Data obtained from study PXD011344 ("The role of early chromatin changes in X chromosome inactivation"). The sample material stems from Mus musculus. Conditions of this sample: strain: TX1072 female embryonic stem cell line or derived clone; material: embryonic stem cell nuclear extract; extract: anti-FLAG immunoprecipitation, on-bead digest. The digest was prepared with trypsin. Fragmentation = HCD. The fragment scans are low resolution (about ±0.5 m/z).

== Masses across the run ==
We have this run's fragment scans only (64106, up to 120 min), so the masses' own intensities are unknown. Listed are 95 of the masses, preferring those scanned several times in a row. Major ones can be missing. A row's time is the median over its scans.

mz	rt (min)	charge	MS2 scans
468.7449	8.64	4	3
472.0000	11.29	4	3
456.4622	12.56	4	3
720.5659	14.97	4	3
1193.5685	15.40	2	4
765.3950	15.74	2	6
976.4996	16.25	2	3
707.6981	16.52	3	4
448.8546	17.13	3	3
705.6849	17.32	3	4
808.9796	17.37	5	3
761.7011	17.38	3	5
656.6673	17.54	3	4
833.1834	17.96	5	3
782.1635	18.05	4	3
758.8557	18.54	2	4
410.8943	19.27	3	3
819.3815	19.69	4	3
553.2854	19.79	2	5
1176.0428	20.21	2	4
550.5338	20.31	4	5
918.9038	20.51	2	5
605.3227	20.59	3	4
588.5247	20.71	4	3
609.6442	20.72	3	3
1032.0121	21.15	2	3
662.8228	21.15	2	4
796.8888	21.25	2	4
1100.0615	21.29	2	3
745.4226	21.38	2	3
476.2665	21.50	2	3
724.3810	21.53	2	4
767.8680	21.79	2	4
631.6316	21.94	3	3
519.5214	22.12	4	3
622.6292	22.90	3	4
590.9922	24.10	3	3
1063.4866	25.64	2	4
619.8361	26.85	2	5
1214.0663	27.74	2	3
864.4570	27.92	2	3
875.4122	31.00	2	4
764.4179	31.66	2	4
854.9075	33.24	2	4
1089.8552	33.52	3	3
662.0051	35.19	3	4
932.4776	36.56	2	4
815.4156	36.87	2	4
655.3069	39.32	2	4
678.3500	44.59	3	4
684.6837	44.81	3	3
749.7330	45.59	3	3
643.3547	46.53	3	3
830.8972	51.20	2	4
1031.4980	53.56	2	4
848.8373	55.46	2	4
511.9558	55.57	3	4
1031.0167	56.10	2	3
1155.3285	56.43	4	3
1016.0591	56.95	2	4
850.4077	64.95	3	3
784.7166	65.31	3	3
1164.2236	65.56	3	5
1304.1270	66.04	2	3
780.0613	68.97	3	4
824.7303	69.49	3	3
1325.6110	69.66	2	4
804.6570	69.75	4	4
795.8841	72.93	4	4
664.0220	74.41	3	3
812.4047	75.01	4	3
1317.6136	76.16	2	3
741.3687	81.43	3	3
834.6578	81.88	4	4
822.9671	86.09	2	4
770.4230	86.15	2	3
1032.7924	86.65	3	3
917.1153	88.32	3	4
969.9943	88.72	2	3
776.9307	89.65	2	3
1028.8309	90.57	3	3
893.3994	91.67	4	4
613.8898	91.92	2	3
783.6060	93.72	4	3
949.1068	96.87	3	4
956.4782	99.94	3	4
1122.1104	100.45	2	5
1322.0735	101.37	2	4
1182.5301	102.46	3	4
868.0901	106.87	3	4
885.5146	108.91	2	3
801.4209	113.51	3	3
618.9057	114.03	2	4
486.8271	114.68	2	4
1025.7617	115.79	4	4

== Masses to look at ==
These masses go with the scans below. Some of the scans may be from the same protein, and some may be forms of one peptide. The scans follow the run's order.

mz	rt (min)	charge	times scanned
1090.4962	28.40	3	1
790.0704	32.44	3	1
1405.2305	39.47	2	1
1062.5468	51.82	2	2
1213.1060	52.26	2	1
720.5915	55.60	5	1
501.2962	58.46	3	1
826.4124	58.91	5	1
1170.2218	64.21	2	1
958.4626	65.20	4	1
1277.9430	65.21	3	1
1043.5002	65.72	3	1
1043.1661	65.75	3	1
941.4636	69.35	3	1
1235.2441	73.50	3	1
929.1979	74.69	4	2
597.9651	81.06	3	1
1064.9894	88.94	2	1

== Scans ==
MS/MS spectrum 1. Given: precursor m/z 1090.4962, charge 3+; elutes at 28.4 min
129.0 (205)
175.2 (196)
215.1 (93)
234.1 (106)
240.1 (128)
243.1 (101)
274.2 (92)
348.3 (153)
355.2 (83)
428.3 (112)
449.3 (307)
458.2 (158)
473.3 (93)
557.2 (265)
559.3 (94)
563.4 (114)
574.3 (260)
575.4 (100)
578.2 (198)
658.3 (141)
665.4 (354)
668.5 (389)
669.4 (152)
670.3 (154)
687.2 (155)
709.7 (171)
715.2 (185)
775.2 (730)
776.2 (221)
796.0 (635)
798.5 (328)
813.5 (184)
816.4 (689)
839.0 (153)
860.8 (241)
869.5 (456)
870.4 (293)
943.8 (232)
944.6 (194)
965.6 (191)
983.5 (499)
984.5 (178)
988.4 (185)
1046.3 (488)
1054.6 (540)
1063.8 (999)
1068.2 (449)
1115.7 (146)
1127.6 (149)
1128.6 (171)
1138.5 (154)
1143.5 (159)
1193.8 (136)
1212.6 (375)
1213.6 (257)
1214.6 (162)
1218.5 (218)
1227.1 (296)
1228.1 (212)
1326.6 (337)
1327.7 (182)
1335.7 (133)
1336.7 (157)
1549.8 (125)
Best match: LEKGESATPSNEEIAEEQNGTANGFSETNSK with an M+1 precursor
Probability correct: 0.95
From: Polycomb protein Suz12 (Suz12, Q80U70)
Peak annotations:
y2: 234.1
b2: 243.1
y3: 348.3
b4: 428.3
y4: 449.3
b5: 557.2
y5: 578.2
y6: 665.4
b8-H2O: 798.5
b8: 816.4
y8: 869.5
y8 iso1: 870.4
y9-H2O: 965.6
y9: 983.5
y9 iso1: 984.5
y10: 1054.6
y11-NH3: 1138.5
b22²⁺: 1143.5
y12: 1212.6
y12 iso1: 1213.6
y23²⁺: 1227.1
y13: 1326.6
y13 iso1: 1327.7

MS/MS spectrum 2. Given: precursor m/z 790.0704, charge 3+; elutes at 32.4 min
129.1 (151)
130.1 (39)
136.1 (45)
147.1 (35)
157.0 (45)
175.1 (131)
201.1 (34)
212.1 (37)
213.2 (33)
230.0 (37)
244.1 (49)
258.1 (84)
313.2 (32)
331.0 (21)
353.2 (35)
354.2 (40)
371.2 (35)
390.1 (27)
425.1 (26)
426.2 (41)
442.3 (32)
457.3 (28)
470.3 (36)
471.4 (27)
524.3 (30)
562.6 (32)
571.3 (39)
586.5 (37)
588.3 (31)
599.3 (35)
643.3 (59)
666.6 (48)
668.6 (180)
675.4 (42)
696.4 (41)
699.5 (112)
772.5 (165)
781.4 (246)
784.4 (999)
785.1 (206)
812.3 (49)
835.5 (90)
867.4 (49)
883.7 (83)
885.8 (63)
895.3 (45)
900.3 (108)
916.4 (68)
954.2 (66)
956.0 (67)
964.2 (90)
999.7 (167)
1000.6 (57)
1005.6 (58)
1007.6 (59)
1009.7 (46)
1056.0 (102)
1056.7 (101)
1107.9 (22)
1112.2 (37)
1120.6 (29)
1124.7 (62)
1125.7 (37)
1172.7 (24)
Best match: QELAQEEGINQALREEAQRR
Probability correct: 0.99
From: Centrosomal protein of 85 kDa (Cep85, Q8BMK0)
Peak annotations:
y1: 175.1
b2: 258.1
b3-H2O: 353.2
b3-NH3: 354.2
b3: 371.2
b6: 699.5
p-H2O³⁺: 784.4
y14²⁺: 835.5
b8-H2O: 867.4
y15²⁺: 900.3
y16²⁺: 964.2
y17²⁺: 999.7
y18²⁺: 1056.0
y19²⁺: 1120.6

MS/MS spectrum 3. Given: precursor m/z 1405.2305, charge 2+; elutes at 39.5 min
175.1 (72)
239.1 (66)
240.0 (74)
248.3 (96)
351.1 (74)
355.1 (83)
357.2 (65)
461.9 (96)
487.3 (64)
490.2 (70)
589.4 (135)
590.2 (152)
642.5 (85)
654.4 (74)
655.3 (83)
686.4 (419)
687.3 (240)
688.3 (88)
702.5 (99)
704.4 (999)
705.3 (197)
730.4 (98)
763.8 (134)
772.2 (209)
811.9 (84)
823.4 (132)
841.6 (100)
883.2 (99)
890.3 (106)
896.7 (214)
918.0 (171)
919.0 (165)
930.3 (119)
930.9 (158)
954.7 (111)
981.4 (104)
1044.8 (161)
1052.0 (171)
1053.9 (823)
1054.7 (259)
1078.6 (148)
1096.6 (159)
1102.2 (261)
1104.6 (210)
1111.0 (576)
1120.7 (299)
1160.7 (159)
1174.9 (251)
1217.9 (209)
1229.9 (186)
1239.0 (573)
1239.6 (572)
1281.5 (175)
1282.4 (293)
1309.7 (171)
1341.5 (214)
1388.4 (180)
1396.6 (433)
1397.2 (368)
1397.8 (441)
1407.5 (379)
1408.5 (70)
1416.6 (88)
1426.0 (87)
Best match: FADQKNPPNQSSNERPPSLLVIETK
Probability correct: 0.90
From: U2 snRNP-associated SURP motif-containing protein (U2surp, Q6NV83)
Peak annotations:
y2: 248.3
y4: 490.2
y5: 589.4
b5: 590.2
b6-H2O: 686.4
y6: 702.5
b6: 704.4
b6 iso1: 705.3
b17²⁺: 954.7
y19²⁺: 1053.9
b19²⁺: 1054.7
y10-H2O: 1078.6
y10: 1096.6
y20²⁺ or b20²⁺: 1111.0
b21²⁺: 1160.7
y21²⁺: 1174.9
y22²⁺: 1239.0
p-H2O²⁺: 1396.6
p-NH3²⁺: 1397.2

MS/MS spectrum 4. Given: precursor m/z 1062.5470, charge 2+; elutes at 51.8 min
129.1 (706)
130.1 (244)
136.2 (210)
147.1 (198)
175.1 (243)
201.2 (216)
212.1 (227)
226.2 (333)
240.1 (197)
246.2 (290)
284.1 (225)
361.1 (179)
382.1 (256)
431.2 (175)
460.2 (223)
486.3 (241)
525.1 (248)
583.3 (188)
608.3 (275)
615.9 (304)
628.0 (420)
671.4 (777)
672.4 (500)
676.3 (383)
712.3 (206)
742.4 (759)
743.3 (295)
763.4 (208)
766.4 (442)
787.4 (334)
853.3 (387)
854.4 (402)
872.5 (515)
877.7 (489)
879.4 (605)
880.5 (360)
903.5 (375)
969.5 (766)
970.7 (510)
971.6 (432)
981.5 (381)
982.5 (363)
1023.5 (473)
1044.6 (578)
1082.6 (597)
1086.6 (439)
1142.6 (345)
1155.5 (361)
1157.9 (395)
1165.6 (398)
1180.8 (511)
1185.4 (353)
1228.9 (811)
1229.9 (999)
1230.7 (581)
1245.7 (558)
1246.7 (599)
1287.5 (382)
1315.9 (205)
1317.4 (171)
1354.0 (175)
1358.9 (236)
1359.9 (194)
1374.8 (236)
Best match: YSEKEEIYIVQAPNVDVK
Probability correct: 0.99
From: Mcf.2 transforming sequence (Mcf2, Q8BLE2)
Peak annotations:
y1-H2O: 129.1
y1: 147.1
y2: 246.2
y3: 361.1
y4: 460.2
b10²⁺: 628.0
y6: 671.4
y7: 742.4
y7 iso1: 743.3
b6: 766.4
b7: 879.4
b7 iso1: 880.5
y9: 969.5
y9 iso1: 970.7
y10: 1082.6
b9: 1155.5
y11: 1245.7
y12: 1358.9
y12 iso1: 1359.9

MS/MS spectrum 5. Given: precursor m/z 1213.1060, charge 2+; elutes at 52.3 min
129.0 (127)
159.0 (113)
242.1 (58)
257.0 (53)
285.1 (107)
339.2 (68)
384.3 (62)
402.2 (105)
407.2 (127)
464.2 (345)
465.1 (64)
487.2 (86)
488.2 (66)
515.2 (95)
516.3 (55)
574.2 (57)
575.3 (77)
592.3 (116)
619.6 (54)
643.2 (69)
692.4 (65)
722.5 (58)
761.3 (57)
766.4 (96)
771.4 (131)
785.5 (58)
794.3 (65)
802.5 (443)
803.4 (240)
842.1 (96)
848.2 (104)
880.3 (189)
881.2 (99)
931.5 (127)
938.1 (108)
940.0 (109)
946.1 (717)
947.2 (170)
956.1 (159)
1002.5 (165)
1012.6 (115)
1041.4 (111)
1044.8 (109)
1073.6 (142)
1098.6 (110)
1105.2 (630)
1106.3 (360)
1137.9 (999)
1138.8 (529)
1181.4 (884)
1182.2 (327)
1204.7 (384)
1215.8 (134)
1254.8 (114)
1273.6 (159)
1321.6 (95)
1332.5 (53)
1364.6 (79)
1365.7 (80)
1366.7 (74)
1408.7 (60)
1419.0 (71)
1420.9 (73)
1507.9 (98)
Best match: TENGLKQM[+15.9949]SFSLAAEPIQGPYK
Probability correct: 0.99
From: Murinoglobulin-1 (Mug1, P28665) (or a close relative)
Peak annotations:
y1-H2O: 129.0
b4-H2O: 384.3
b4: 402.2
y3: 407.2
y4: 464.2
y4 iso1: 465.1
a5: 487.2
b5: 515.2
y5-H2O: 574.2
y5-NH3: 575.3
y5: 592.3
b6: 643.2
b7: 771.4
y7-NH3: 785.5
y7: 802.5
y7 iso1: 803.4
y8: 931.5
y17²⁺: 956.1
y9: 1002.5
y18²⁺: 1012.6
y10: 1073.6
y12: 1273.6
y13: 1420.9
y14: 1507.9

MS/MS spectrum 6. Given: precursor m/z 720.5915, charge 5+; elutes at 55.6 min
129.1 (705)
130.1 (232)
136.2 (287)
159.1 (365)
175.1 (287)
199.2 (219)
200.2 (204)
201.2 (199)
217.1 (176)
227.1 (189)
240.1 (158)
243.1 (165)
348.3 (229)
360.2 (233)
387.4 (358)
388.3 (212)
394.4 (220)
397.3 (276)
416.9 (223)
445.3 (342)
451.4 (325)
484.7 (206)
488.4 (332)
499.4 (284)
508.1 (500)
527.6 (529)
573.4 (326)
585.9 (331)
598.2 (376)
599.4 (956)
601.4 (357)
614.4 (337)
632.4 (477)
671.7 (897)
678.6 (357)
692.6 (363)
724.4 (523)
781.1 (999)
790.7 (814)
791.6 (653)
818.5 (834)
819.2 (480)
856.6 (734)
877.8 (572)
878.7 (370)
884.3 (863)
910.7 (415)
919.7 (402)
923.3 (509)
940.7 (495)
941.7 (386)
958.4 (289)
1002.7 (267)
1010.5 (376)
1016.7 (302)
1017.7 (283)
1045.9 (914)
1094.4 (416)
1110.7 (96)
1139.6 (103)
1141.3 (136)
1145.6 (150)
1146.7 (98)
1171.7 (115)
Best match: AQGHNPNLSLLLGIHSTQHPGTQLDLQKPDVIR with an M+1 precursor
Probability correct: 0.95
From: Centrosomal protein of 85 kDa (Cep85, Q8BMK0)
Peak annotations:
y1: 175.1
b3-NH3: 240.1
b7²⁺: 360.2
y3: 387.4
b4: 394.4
b8²⁺: 416.9
y8²⁺: 484.7
b5: 508.1
b11²⁺: 573.4
y5: 599.4
y18³⁺: 678.6
y19³⁺: 724.4
y21³⁺: 781.1
y14²⁺: 790.7
b17²⁺ or b25³⁺: 877.8
y16²⁺: 923.3
b19²⁺: 1010.5
b11: 1145.6
b11 iso1: 1146.7

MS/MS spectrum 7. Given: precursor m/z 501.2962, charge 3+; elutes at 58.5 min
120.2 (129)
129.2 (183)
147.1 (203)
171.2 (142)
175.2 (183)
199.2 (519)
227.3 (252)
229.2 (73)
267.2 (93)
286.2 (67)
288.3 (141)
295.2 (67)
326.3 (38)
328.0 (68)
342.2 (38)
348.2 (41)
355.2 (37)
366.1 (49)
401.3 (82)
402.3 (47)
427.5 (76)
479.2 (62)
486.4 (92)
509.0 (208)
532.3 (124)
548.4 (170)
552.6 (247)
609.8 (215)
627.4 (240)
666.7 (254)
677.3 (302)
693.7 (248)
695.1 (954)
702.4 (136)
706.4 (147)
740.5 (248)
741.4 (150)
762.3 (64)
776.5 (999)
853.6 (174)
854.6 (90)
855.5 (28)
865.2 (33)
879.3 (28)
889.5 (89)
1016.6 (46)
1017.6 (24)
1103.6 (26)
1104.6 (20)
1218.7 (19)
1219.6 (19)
Best match: LGLDSYLLKPVQR
Probability correct: 0.99
From: Mcf.2 transforming sequence (Mcf2, Q8BLE2)
Peak annotations:
b2: 171.2
y1: 175.2
b3-NH3: 267.2
y2-NH3: 286.2
y7²⁺: 427.5
b5: 486.4
y8²⁺: 509.0
y9²⁺: 552.6
y10²⁺: 609.8
y5: 627.4
y11²⁺: 666.7
y12²⁺: 695.1
y6: 740.5
y6 iso1: 741.4
y7: 853.6
y7 iso1: 854.6
y8: 1016.6
y8 iso1: 1017.6
y9: 1103.6
y9 iso1: 1104.6
y10: 1218.7

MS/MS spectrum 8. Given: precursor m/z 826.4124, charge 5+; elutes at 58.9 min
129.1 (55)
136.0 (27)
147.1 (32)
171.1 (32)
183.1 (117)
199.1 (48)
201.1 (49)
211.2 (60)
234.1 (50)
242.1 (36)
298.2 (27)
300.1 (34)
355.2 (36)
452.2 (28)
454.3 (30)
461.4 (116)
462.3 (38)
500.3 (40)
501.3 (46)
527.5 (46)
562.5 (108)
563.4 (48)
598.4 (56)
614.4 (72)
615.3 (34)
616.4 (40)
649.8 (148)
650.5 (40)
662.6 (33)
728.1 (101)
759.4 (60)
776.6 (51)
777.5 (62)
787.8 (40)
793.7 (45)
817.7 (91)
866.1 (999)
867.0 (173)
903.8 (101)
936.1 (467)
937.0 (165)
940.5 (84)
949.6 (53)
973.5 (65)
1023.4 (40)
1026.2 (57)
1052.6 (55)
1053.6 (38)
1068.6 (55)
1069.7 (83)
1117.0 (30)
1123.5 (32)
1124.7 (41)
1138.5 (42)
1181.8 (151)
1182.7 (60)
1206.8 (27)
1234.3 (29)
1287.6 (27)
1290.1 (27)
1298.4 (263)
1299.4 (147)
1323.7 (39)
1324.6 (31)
Best match: EAYHLPLPMAAEPLPSSSVSGEEARLPHREEAEIAESK
Probability correct: 0.90
From: Histone-lysine N-methyltransferase SETD1A (Setd1a, E9PYH6)
Peak annotations:
y1-H2O: 129.1
imm(Y): 136.0
y1: 147.1
b2-H2O: 183.1
b2: 201.1
y2: 234.1
b8²⁺: 461.4
b4: 501.3
b10²⁺: 562.5
b5: 614.4
b5 iso1: 615.3
y11²⁺: 649.8
y24³⁺: 866.1
y25³⁺: 903.8
y26³⁺: 936.1
b9: 1052.6
b9 iso1: 1053.6
y19²⁺: 1069.7
b10: 1123.5
y24²⁺ or y11: 1298.4
b12: 1323.7
b12 iso1: 1324.6

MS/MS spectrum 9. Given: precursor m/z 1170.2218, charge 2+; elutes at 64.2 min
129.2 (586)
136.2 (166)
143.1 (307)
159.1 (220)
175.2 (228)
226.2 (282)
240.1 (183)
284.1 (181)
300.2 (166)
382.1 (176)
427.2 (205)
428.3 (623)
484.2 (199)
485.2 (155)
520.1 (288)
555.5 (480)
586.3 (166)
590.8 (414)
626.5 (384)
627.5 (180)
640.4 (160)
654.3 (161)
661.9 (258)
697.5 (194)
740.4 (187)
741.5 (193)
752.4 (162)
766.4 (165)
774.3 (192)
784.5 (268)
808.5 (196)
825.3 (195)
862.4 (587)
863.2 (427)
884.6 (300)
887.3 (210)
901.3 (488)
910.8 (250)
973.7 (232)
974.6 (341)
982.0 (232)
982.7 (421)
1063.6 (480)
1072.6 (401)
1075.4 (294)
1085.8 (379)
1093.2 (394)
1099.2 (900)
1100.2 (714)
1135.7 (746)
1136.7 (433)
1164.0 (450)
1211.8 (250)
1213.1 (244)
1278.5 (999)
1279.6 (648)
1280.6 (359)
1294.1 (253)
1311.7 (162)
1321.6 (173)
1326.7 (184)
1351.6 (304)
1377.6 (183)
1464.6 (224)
Best match: none found

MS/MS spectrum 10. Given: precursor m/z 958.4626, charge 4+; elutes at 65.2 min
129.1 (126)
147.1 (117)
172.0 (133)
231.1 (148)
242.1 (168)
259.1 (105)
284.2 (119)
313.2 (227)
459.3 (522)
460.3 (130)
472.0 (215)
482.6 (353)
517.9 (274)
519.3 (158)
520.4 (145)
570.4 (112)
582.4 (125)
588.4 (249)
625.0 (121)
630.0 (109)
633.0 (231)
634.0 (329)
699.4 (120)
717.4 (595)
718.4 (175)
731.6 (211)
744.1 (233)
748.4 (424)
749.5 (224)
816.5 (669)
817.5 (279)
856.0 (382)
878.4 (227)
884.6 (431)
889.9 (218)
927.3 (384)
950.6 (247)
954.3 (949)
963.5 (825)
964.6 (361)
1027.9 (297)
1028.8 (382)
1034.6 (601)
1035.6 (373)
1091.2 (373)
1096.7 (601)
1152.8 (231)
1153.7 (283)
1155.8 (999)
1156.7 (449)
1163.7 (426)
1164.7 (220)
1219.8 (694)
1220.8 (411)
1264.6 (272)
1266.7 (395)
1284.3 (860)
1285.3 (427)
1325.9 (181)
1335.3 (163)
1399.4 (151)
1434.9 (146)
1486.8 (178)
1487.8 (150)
Best match: NGSFWRPPPLNPYLHGMSEEQETEAFVEEPSKK
Probability correct: 0.99
From: U2 snRNP-associated SURP motif-containing protein (U2surp, Q6NV83)
Peak annotations:
y1: 147.1
b2: 172.0
a3: 231.1
b3-NH3: 242.1
b3: 259.1
y4: 459.3
y4 iso1: 460.3
b8²⁺: 472.0
y8²⁺: 482.6
y9²⁺: 517.9
y5-H2O: 570.4
y10²⁺: 582.4
y5: 588.4
y11²⁺: 633.0
b11²⁺: 634.0
y6-H2O: 699.4
y6: 717.4
y6 iso1: 718.4
y19³⁺: 731.6
b6: 748.4
b6 iso1: 749.5
y7: 816.5
y7 iso1: 817.5
y22³⁺: 856.0
p-H2O⁴⁺: 954.3
y8: 963.5
y8 iso1: 964.6
y18²⁺: 1027.9
y27³⁺: 1028.8
y9: 1034.6
y9 iso1: 1035.6
b19²⁺: 1091.2
y19²⁺: 1096.7
b20²⁺: 1155.8
y10: 1163.7
y10 iso1: 1164.7
b21²⁺: 1219.8
y11: 1264.6
b11: 1266.7
b22²⁺: 1284.3
b23-H2O²⁺: 1325.9
b24²⁺: 1399.4
b25²⁺: 1434.9

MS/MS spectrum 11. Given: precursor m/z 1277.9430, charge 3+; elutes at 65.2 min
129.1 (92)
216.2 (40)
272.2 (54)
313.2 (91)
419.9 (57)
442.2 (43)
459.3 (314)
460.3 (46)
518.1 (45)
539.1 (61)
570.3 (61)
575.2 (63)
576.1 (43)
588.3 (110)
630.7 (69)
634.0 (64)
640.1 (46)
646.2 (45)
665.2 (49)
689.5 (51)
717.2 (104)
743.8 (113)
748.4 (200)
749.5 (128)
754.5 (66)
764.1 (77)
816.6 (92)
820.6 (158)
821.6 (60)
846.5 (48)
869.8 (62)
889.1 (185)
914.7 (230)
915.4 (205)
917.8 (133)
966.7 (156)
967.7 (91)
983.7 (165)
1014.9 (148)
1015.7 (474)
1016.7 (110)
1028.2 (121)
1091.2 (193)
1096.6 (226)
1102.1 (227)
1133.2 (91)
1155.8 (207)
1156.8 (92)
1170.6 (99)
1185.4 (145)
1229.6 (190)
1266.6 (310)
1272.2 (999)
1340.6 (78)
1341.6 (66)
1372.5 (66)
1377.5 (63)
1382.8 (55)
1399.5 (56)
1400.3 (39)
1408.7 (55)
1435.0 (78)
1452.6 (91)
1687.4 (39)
Best match: NGSFWRPPPLNPYLHGMSEEQETEAFVEEPSKK with an M+1 precursor
Probability correct: 0.80
From: U2 snRNP-associated SURP motif-containing protein (U2surp, Q6NV83), if the peptide is right
Peak annotations:
y1-H2O: 129.1
y4-NH3: 442.2
y4: 459.3
y4 iso1: 460.3
y9²⁺: 518.1
y5-H2O: 570.3
b5-NH3: 575.2
y5: 588.3
b11²⁺: 634.0
y6: 717.2
b6: 748.4
b13²⁺: 764.1
y7: 816.6
b14²⁺: 820.6
b15²⁺: 889.1
b16²⁺: 917.8
y18²⁺: 1028.2
b19²⁺: 1091.2
y19²⁺: 1096.6
b20²⁺: 1155.8
b11: 1266.6
y23²⁺: 1340.6
b25²⁺: 1435.0

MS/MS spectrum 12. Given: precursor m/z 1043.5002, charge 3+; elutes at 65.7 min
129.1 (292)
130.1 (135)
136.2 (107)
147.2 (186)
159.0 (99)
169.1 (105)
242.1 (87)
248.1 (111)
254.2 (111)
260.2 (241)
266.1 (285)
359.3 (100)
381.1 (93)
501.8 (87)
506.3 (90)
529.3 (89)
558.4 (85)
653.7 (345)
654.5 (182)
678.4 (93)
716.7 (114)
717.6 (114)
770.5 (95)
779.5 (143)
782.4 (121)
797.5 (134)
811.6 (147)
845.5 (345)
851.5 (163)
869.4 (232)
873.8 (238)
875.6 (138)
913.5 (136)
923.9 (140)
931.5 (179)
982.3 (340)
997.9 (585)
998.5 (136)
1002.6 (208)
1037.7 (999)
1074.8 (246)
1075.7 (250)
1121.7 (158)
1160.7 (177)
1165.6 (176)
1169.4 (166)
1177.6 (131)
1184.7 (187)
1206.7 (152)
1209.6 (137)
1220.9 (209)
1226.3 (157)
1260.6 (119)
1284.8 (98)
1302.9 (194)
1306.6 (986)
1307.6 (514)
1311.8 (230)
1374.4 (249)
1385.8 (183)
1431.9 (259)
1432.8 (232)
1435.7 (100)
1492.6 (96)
Best match: HKDGSYSAFGDQNGEREGNTWLTAFVLK with an M+1 precursor
Probability correct: 0.25
Next best: HKDGSYSAFGDQN[+0.9840]GEREGNTWLTAFVLK, probability 0.25; HKDGSYSAFGDQNGEREGN[+0.9840]TWLTAFVLK, probability 0.15; HKDGSYSAFGDQ[+0.9840]NGEREGNTWLTAFVLK, probability 0.05
From: Murinoglobulin-1 (Mug1, P28665) (or a close relative), if the peptide is right
Peak annotations under the best match:
y1-H2O: 129.1
imm(Y): 136.2
y1: 147.2
imm(W): 159.0
y2-H2O: 242.1
b2-H2O: 248.1
y2: 260.2
b2: 266.1
y3: 359.3
b3: 381.1
y4: 506.3
y6: 678.4
b15²⁺: 797.5
b16²⁺: 875.6
b25³⁺: 923.9
y17²⁺: 982.3
y27³⁺: 997.9
b11: 1165.6
b21²⁺: 1169.4
y21²⁺: 1177.6
y22²⁺: 1220.9
b24²⁺: 1311.8
y25²⁺: 1374.4
y26²⁺: 1431.9

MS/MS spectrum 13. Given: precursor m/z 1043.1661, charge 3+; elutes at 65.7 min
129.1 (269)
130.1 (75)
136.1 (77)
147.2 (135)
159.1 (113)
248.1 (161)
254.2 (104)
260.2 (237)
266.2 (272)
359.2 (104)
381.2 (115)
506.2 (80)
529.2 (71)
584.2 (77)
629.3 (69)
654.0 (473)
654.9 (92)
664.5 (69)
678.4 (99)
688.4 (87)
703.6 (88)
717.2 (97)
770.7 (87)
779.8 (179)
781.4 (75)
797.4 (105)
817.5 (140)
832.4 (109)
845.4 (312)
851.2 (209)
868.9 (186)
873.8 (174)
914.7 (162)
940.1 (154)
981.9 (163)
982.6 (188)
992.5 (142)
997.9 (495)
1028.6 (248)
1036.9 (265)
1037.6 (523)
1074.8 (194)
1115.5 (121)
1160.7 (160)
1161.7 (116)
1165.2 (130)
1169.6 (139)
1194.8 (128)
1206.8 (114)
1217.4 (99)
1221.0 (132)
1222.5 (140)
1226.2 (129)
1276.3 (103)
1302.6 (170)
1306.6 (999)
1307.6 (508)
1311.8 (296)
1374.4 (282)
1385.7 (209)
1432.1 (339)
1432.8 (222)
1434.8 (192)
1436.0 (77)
Best match: HKDGSYSAFGDQNGEREGNTWLTAFVLK
Probability correct: 0.99
From: Murinoglobulin-1 (Mug1, P28665) (or a close relative)
Peak annotations:
y1-H2O: 129.1
imm(Y): 136.1
y1: 147.2
imm(W): 159.1
b2-H2O: 248.1
y2: 260.2
b2: 266.2
y3: 359.2
b3: 381.2
y4: 506.2
b16³⁺: 584.2
y6: 678.4
b6: 688.4
b15²⁺: 797.4
b22³⁺: 817.5
y14²⁺: 832.4
b23³⁺: 851.2
b17²⁺: 940.1
y17²⁺: 981.9
y27³⁺: 997.9
y22²⁺: 1221.0
b23²⁺: 1276.3
y23²⁺ or b24-H2O²⁺: 1302.6
b24²⁺: 1311.8
y25²⁺: 1374.4
y26²⁺: 1432.1
b26²⁺: 1434.8

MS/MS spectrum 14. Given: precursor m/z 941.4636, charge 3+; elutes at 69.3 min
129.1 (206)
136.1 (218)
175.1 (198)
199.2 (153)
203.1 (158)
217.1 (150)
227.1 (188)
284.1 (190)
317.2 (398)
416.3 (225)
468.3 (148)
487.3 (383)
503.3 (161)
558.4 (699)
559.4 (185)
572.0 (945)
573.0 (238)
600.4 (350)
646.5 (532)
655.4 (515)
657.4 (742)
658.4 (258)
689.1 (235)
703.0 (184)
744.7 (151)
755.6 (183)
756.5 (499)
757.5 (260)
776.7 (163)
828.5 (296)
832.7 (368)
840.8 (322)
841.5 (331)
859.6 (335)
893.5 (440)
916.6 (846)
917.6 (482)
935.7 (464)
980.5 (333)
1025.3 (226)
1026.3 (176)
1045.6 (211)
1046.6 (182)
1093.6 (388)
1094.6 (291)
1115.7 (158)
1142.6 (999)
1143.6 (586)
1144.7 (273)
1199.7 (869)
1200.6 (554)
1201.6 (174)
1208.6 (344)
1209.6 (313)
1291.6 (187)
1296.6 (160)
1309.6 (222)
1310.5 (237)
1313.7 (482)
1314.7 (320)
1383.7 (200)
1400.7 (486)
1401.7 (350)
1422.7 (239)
Best match: FRGAASSTDSLDTLSNGPEGCVVAAVAAR
Probability correct: 0.99
From: Neurofilament heavy polypeptide (Nefh, P19246)
Peak annotations:
y1: 175.1
b4²⁺: 217.1
y3: 317.2
y4: 416.3
y5: 487.3
b5: 503.3
y6: 558.4
y6 iso1: 559.4
y12²⁺: 572.0
y13²⁺: 600.4
b13²⁺: 655.4
y7 or y14²⁺: 657.4
b14-H2O²⁺: 703.0
b15²⁺: 755.6
y8: 756.5
b17²⁺: 840.8
y9: 859.6
b9: 893.5
y10: 916.6
y10 iso1: 917.6
p-H2O³⁺: 935.7
b10: 980.5
y11: 1045.6
b11: 1093.6
b11 iso1: 1094.6
y12: 1142.6
y12 iso1: 1143.6
y13: 1199.7
y13 iso1: 1200.6
b12: 1208.6
b12 iso1: 1209.6
b13-H2O: 1291.6
b13: 1309.6
y14: 1313.7
y14 iso1: 1314.7
y15-NH3: 1383.7
y15: 1400.7
y15 iso1: 1401.7
b14: 1422.7

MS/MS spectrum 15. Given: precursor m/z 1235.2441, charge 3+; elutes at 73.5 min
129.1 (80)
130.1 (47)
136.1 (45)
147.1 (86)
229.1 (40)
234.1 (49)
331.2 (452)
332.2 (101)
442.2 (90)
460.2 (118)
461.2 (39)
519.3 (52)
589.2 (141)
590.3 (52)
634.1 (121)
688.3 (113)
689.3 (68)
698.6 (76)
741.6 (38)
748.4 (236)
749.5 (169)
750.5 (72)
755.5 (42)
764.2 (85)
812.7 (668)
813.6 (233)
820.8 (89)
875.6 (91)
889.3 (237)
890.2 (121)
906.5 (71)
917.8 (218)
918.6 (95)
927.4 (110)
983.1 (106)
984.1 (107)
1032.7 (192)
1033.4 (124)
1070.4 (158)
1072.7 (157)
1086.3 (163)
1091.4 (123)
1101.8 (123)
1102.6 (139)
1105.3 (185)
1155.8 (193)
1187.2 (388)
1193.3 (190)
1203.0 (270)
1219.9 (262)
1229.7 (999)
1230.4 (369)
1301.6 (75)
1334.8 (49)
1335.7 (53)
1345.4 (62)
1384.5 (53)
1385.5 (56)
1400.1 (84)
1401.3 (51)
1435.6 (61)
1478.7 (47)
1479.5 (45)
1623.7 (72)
Best match: N[+0.9840]GSFWRPPPLNPYLHGMSEEQETEAFVEEPSK
Probability correct: 0.45
Next best: NGSFWRPPPLN[+0.9840]PYLHGMSEEQETEAFVEEPSK, probability 0.15; NGSFWRPPPLNPYLHGMSEEQETEAFVEEPSK with an M+1 precursor, probability 0.10
From: U2 snRNP-associated SURP motif-containing protein (U2surp, Q6NV83), if the peptide is right
Peak annotations under the best match:
y1-H2O: 129.1
imm(Y): 136.1
y1: 147.1
y2: 234.1
y3: 331.2
y4-H2O: 442.2
y4: 460.2
y4 iso1: 461.2
y5: 589.2
y5 iso1: 590.3
y6: 688.3
b14²⁺: 820.8
y8: 906.5
b16²⁺: 917.8
y18²⁺: 1032.7
b19²⁺: 1091.4
b20²⁺: 1155.8
b21²⁺: 1219.9
b24²⁺: 1400.1
b25²⁺: 1435.6
y26²⁺: 1478.7
b14-NH3: 1623.7

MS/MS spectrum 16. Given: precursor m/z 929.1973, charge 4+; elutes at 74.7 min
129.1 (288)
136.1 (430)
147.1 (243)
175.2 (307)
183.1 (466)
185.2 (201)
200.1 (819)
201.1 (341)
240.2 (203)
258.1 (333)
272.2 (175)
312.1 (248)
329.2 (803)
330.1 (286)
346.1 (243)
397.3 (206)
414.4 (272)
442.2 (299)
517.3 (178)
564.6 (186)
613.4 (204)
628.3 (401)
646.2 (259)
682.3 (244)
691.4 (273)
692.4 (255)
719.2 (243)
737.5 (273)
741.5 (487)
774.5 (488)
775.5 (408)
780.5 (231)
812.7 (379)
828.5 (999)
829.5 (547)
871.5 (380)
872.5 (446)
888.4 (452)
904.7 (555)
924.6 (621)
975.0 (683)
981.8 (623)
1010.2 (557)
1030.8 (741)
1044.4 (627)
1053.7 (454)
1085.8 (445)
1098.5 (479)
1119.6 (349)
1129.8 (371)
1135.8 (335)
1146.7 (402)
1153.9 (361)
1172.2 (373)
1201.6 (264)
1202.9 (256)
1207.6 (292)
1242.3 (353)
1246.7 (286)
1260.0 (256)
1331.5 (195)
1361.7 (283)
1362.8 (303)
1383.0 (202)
Best match: AQELSYTSATTTDQHGLAEFSIDTTCISGSSLHIK with an M+1 precursor
Probability correct: 0.90
From: Murinoglobulin-1 (Mug1, P28665)
Peak annotations:
y1-H2O: 129.1
imm(Y): 136.1
y1: 147.1
b2-NH3: 183.1
b2: 200.1
b3-NH3: 312.1
b3: 329.2
y3: 397.3
b4: 442.2
y17³⁺: 613.4
y7: 741.5
y8: 828.5
y8 iso1: 829.5
p-H2O⁴⁺: 924.6
y10: 1044.4
y33³⁺: 1172.2
y12: 1246.7
y25²⁺: 1331.5
y13: 1361.7
y13 iso1: 1362.8

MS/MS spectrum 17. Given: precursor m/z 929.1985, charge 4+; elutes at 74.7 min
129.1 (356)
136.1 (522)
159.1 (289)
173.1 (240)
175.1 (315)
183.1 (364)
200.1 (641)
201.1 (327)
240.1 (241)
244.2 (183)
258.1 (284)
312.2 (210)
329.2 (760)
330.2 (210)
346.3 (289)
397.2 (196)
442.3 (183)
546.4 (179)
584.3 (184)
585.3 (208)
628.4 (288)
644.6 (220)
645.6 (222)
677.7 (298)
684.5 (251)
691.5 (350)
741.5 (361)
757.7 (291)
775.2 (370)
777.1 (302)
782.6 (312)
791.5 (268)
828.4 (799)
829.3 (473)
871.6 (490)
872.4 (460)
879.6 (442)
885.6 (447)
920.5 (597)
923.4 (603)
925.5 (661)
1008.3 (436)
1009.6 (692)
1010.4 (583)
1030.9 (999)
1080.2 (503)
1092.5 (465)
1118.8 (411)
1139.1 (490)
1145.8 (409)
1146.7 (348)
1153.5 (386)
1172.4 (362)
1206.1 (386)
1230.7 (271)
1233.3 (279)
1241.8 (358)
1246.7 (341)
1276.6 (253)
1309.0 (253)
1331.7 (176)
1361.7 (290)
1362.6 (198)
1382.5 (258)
Best match: AQELSYTSATTTDQHGLAEFSIDTTCISGSSLHIK with an M+1 precursor
Probability correct: 0.90
From: Murinoglobulin-1 (Mug1, P28665)
Peak annotations:
y1-H2O: 129.1
imm(Y): 136.1
b2-NH3: 183.1
b2: 200.1
b3-NH3: 312.2
b3: 329.2
y3: 397.2
b4: 442.3
y6: 684.5
y7: 741.5
y8: 828.4
y8 iso1: 829.3
y11: 1145.8
y11 iso1: 1146.7
b11: 1153.5
y12: 1246.7
y13: 1361.7
y13 iso1: 1362.6

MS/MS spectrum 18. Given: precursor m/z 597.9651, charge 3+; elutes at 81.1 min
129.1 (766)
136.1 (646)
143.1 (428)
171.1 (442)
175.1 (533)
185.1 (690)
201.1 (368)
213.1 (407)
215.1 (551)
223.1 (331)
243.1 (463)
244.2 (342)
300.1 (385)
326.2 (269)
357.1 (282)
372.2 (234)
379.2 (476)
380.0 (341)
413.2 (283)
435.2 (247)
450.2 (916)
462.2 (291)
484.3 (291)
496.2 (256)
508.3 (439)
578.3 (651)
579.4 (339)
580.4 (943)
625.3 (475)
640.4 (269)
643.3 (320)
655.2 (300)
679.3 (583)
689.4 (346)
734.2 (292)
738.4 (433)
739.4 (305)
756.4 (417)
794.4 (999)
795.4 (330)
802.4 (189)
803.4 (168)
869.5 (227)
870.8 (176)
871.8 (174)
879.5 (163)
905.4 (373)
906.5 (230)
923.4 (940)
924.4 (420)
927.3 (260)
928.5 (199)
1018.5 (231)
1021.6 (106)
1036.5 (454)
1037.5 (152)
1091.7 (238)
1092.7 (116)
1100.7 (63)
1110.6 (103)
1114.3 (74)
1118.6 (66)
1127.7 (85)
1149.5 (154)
Best match: VAELETLLEDTQATCR
Probability correct: 0.99
From: Centrosomal protein of 85 kDa (Cep85, Q8BMK0)
Peak annotations:
a2: 143.1
b2: 171.1
y1: 175.1
b3: 300.1
y3: 379.2
b4: 413.2
b8²⁺: 435.2
y4: 450.2
y8²⁺: 462.2
y5: 578.3
b6: 643.3
y6: 679.3
b7: 756.4
y7: 794.4
y7 iso1: 795.4
y14-H2O²⁺: 802.4
b8: 869.5
y8: 923.4
y8 iso1: 924.4
y9-H2O: 1018.5
y9: 1036.5
y9 iso1: 1037.5
y10: 1149.5

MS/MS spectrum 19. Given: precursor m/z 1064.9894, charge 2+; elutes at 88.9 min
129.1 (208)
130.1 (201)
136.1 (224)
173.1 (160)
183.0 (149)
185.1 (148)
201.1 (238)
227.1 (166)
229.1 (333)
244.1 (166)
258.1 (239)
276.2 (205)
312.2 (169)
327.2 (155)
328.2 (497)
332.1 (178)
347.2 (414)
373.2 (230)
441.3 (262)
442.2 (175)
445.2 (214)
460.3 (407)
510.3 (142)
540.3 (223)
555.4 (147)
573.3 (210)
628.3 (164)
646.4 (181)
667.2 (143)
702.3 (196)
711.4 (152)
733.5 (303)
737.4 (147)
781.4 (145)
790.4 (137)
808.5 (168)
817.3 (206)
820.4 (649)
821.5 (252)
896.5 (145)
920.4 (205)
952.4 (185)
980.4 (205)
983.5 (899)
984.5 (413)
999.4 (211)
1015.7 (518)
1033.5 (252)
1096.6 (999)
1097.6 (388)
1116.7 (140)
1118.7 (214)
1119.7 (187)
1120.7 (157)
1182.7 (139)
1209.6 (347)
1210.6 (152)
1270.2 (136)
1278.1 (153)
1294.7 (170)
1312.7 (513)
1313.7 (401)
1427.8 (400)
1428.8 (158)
Best match: LSEDQEDCILYSSWLAEK
Probability correct: 0.99
From: Murinoglobulin-1 (Mug1, P28665)
Peak annotations:
y1-H2O: 129.1
imm(Y): 136.1
a2: 173.1
b2-H2O: 183.0
b2: 201.1
y2-H2O: 258.1
y2: 276.2
b3-H2O: 312.2
y3: 347.2
b4: 445.2
y4: 460.3
b5: 573.3
y5-H2O: 628.3
y5: 646.4
b6: 702.3
y6: 733.5
b7: 817.3
y7: 820.4
y7 iso1: 821.5
b8: 920.4
y8: 983.5
y8 iso1: 984.5
b9: 1033.5
y9: 1096.6
y9 iso1: 1097.6
y10: 1209.6
y10 iso1: 1210.6
y11-H2O: 1294.7
y11: 1312.7
y11 iso1: 1313.7
y12: 1427.8
y12 iso1: 1428.8

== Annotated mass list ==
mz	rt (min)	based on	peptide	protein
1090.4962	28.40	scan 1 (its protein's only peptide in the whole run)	LEKGESATPSNEEIAEEQNGTANGFSETNSK with an M+1 precursor	Suz12 (rests on one peptide)
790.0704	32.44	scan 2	QELAQEEGINQALREEAQRR	Cep85
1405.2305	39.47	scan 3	FADQKNPPNQSSNERPPSLLVIETK	U2surp
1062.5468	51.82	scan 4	YSEKEEIYIVQAPNVDVK	Mcf2
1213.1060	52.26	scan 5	TENGLKQM[+15.9949]SFSLAAEPIQGPYK	Mug1 (or a close relative)
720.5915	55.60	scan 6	AQGHNPNLSLLLGIHSTQHPGTQLDLQKPDVIR with an M+1 precursor	Cep85
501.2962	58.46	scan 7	LGLDSYLLKPVQR	Mcf2
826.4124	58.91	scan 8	EAYHLPLPMAAEPLPSSSVSGEEARLPHREEAEIAESK	Setd1a
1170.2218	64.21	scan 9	no label	-
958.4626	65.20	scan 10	NGSFWRPPPLNPYLHGMSEEQETEAFVEEPSKK	U2surp
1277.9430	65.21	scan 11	NGSFWRPPPLNPYLHGMSEEQETEAFVEEPSKK with an M+1 precursor (uncertain)	U2surp, if the peptide is right
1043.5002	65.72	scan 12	HKDGSYSAFGDQNGEREGNTWLTAFVLK with an M+1 precursor (only a guess)	Mug1 (or a close relative), if the peptide is right
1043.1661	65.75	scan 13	HKDGSYSAFGDQNGEREGNTWLTAFVLK	Mug1 (or a close relative)
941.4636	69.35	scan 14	FRGAASSTDSLDTLSNGPEGCVVAAVAAR	Nefh
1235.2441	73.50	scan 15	N[+0.9840]GSFWRPPPLNPYLHGMSEEQETEAFVEEPSK (only a guess)	U2surp, if the peptide is right
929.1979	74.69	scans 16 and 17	AQELSYTSATTTDQHGLAEFSIDTTCISGSSLHIK with an M+1 precursor	Mug1
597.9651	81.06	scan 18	VAELETLLEDTQATCR	Cep85
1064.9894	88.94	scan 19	LSEDQEDCILYSSWLAEK	Mug1

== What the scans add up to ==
- Scans 2, 6 and 18: 3 peptides of Centrosomal protein of 85 kDa (Cep85, Q8BMK0). These scans cover residues 512-527, 601-620 and 694-726 of its 761 residues.
- Scans 3 and 10: 2 peptides of U2 snRNP-associated SURP motif-containing protein (U2surp, Q6NV83). These scans cover residues 164-188 and 499-531 of its 1029 residues. Scans 11 and 15 may belong here too.
- Scans 4 and 7: 2 peptides of Mcf.2 transforming sequence (Mcf2, Q8BLE2). These scans cover residues 724-736 and 882-899 of its 1031 residues.
- Scans 5, 13, 16, 17 and 19: 4 peptides of Murinoglobulin-1 (Mug1, P28665). These scans cover residues 183-204, 378-412, 627-644 and 1022-1049 of its 1476 residues. 2 of the peptides could also come from a close relative. Scan 12 may belong here too.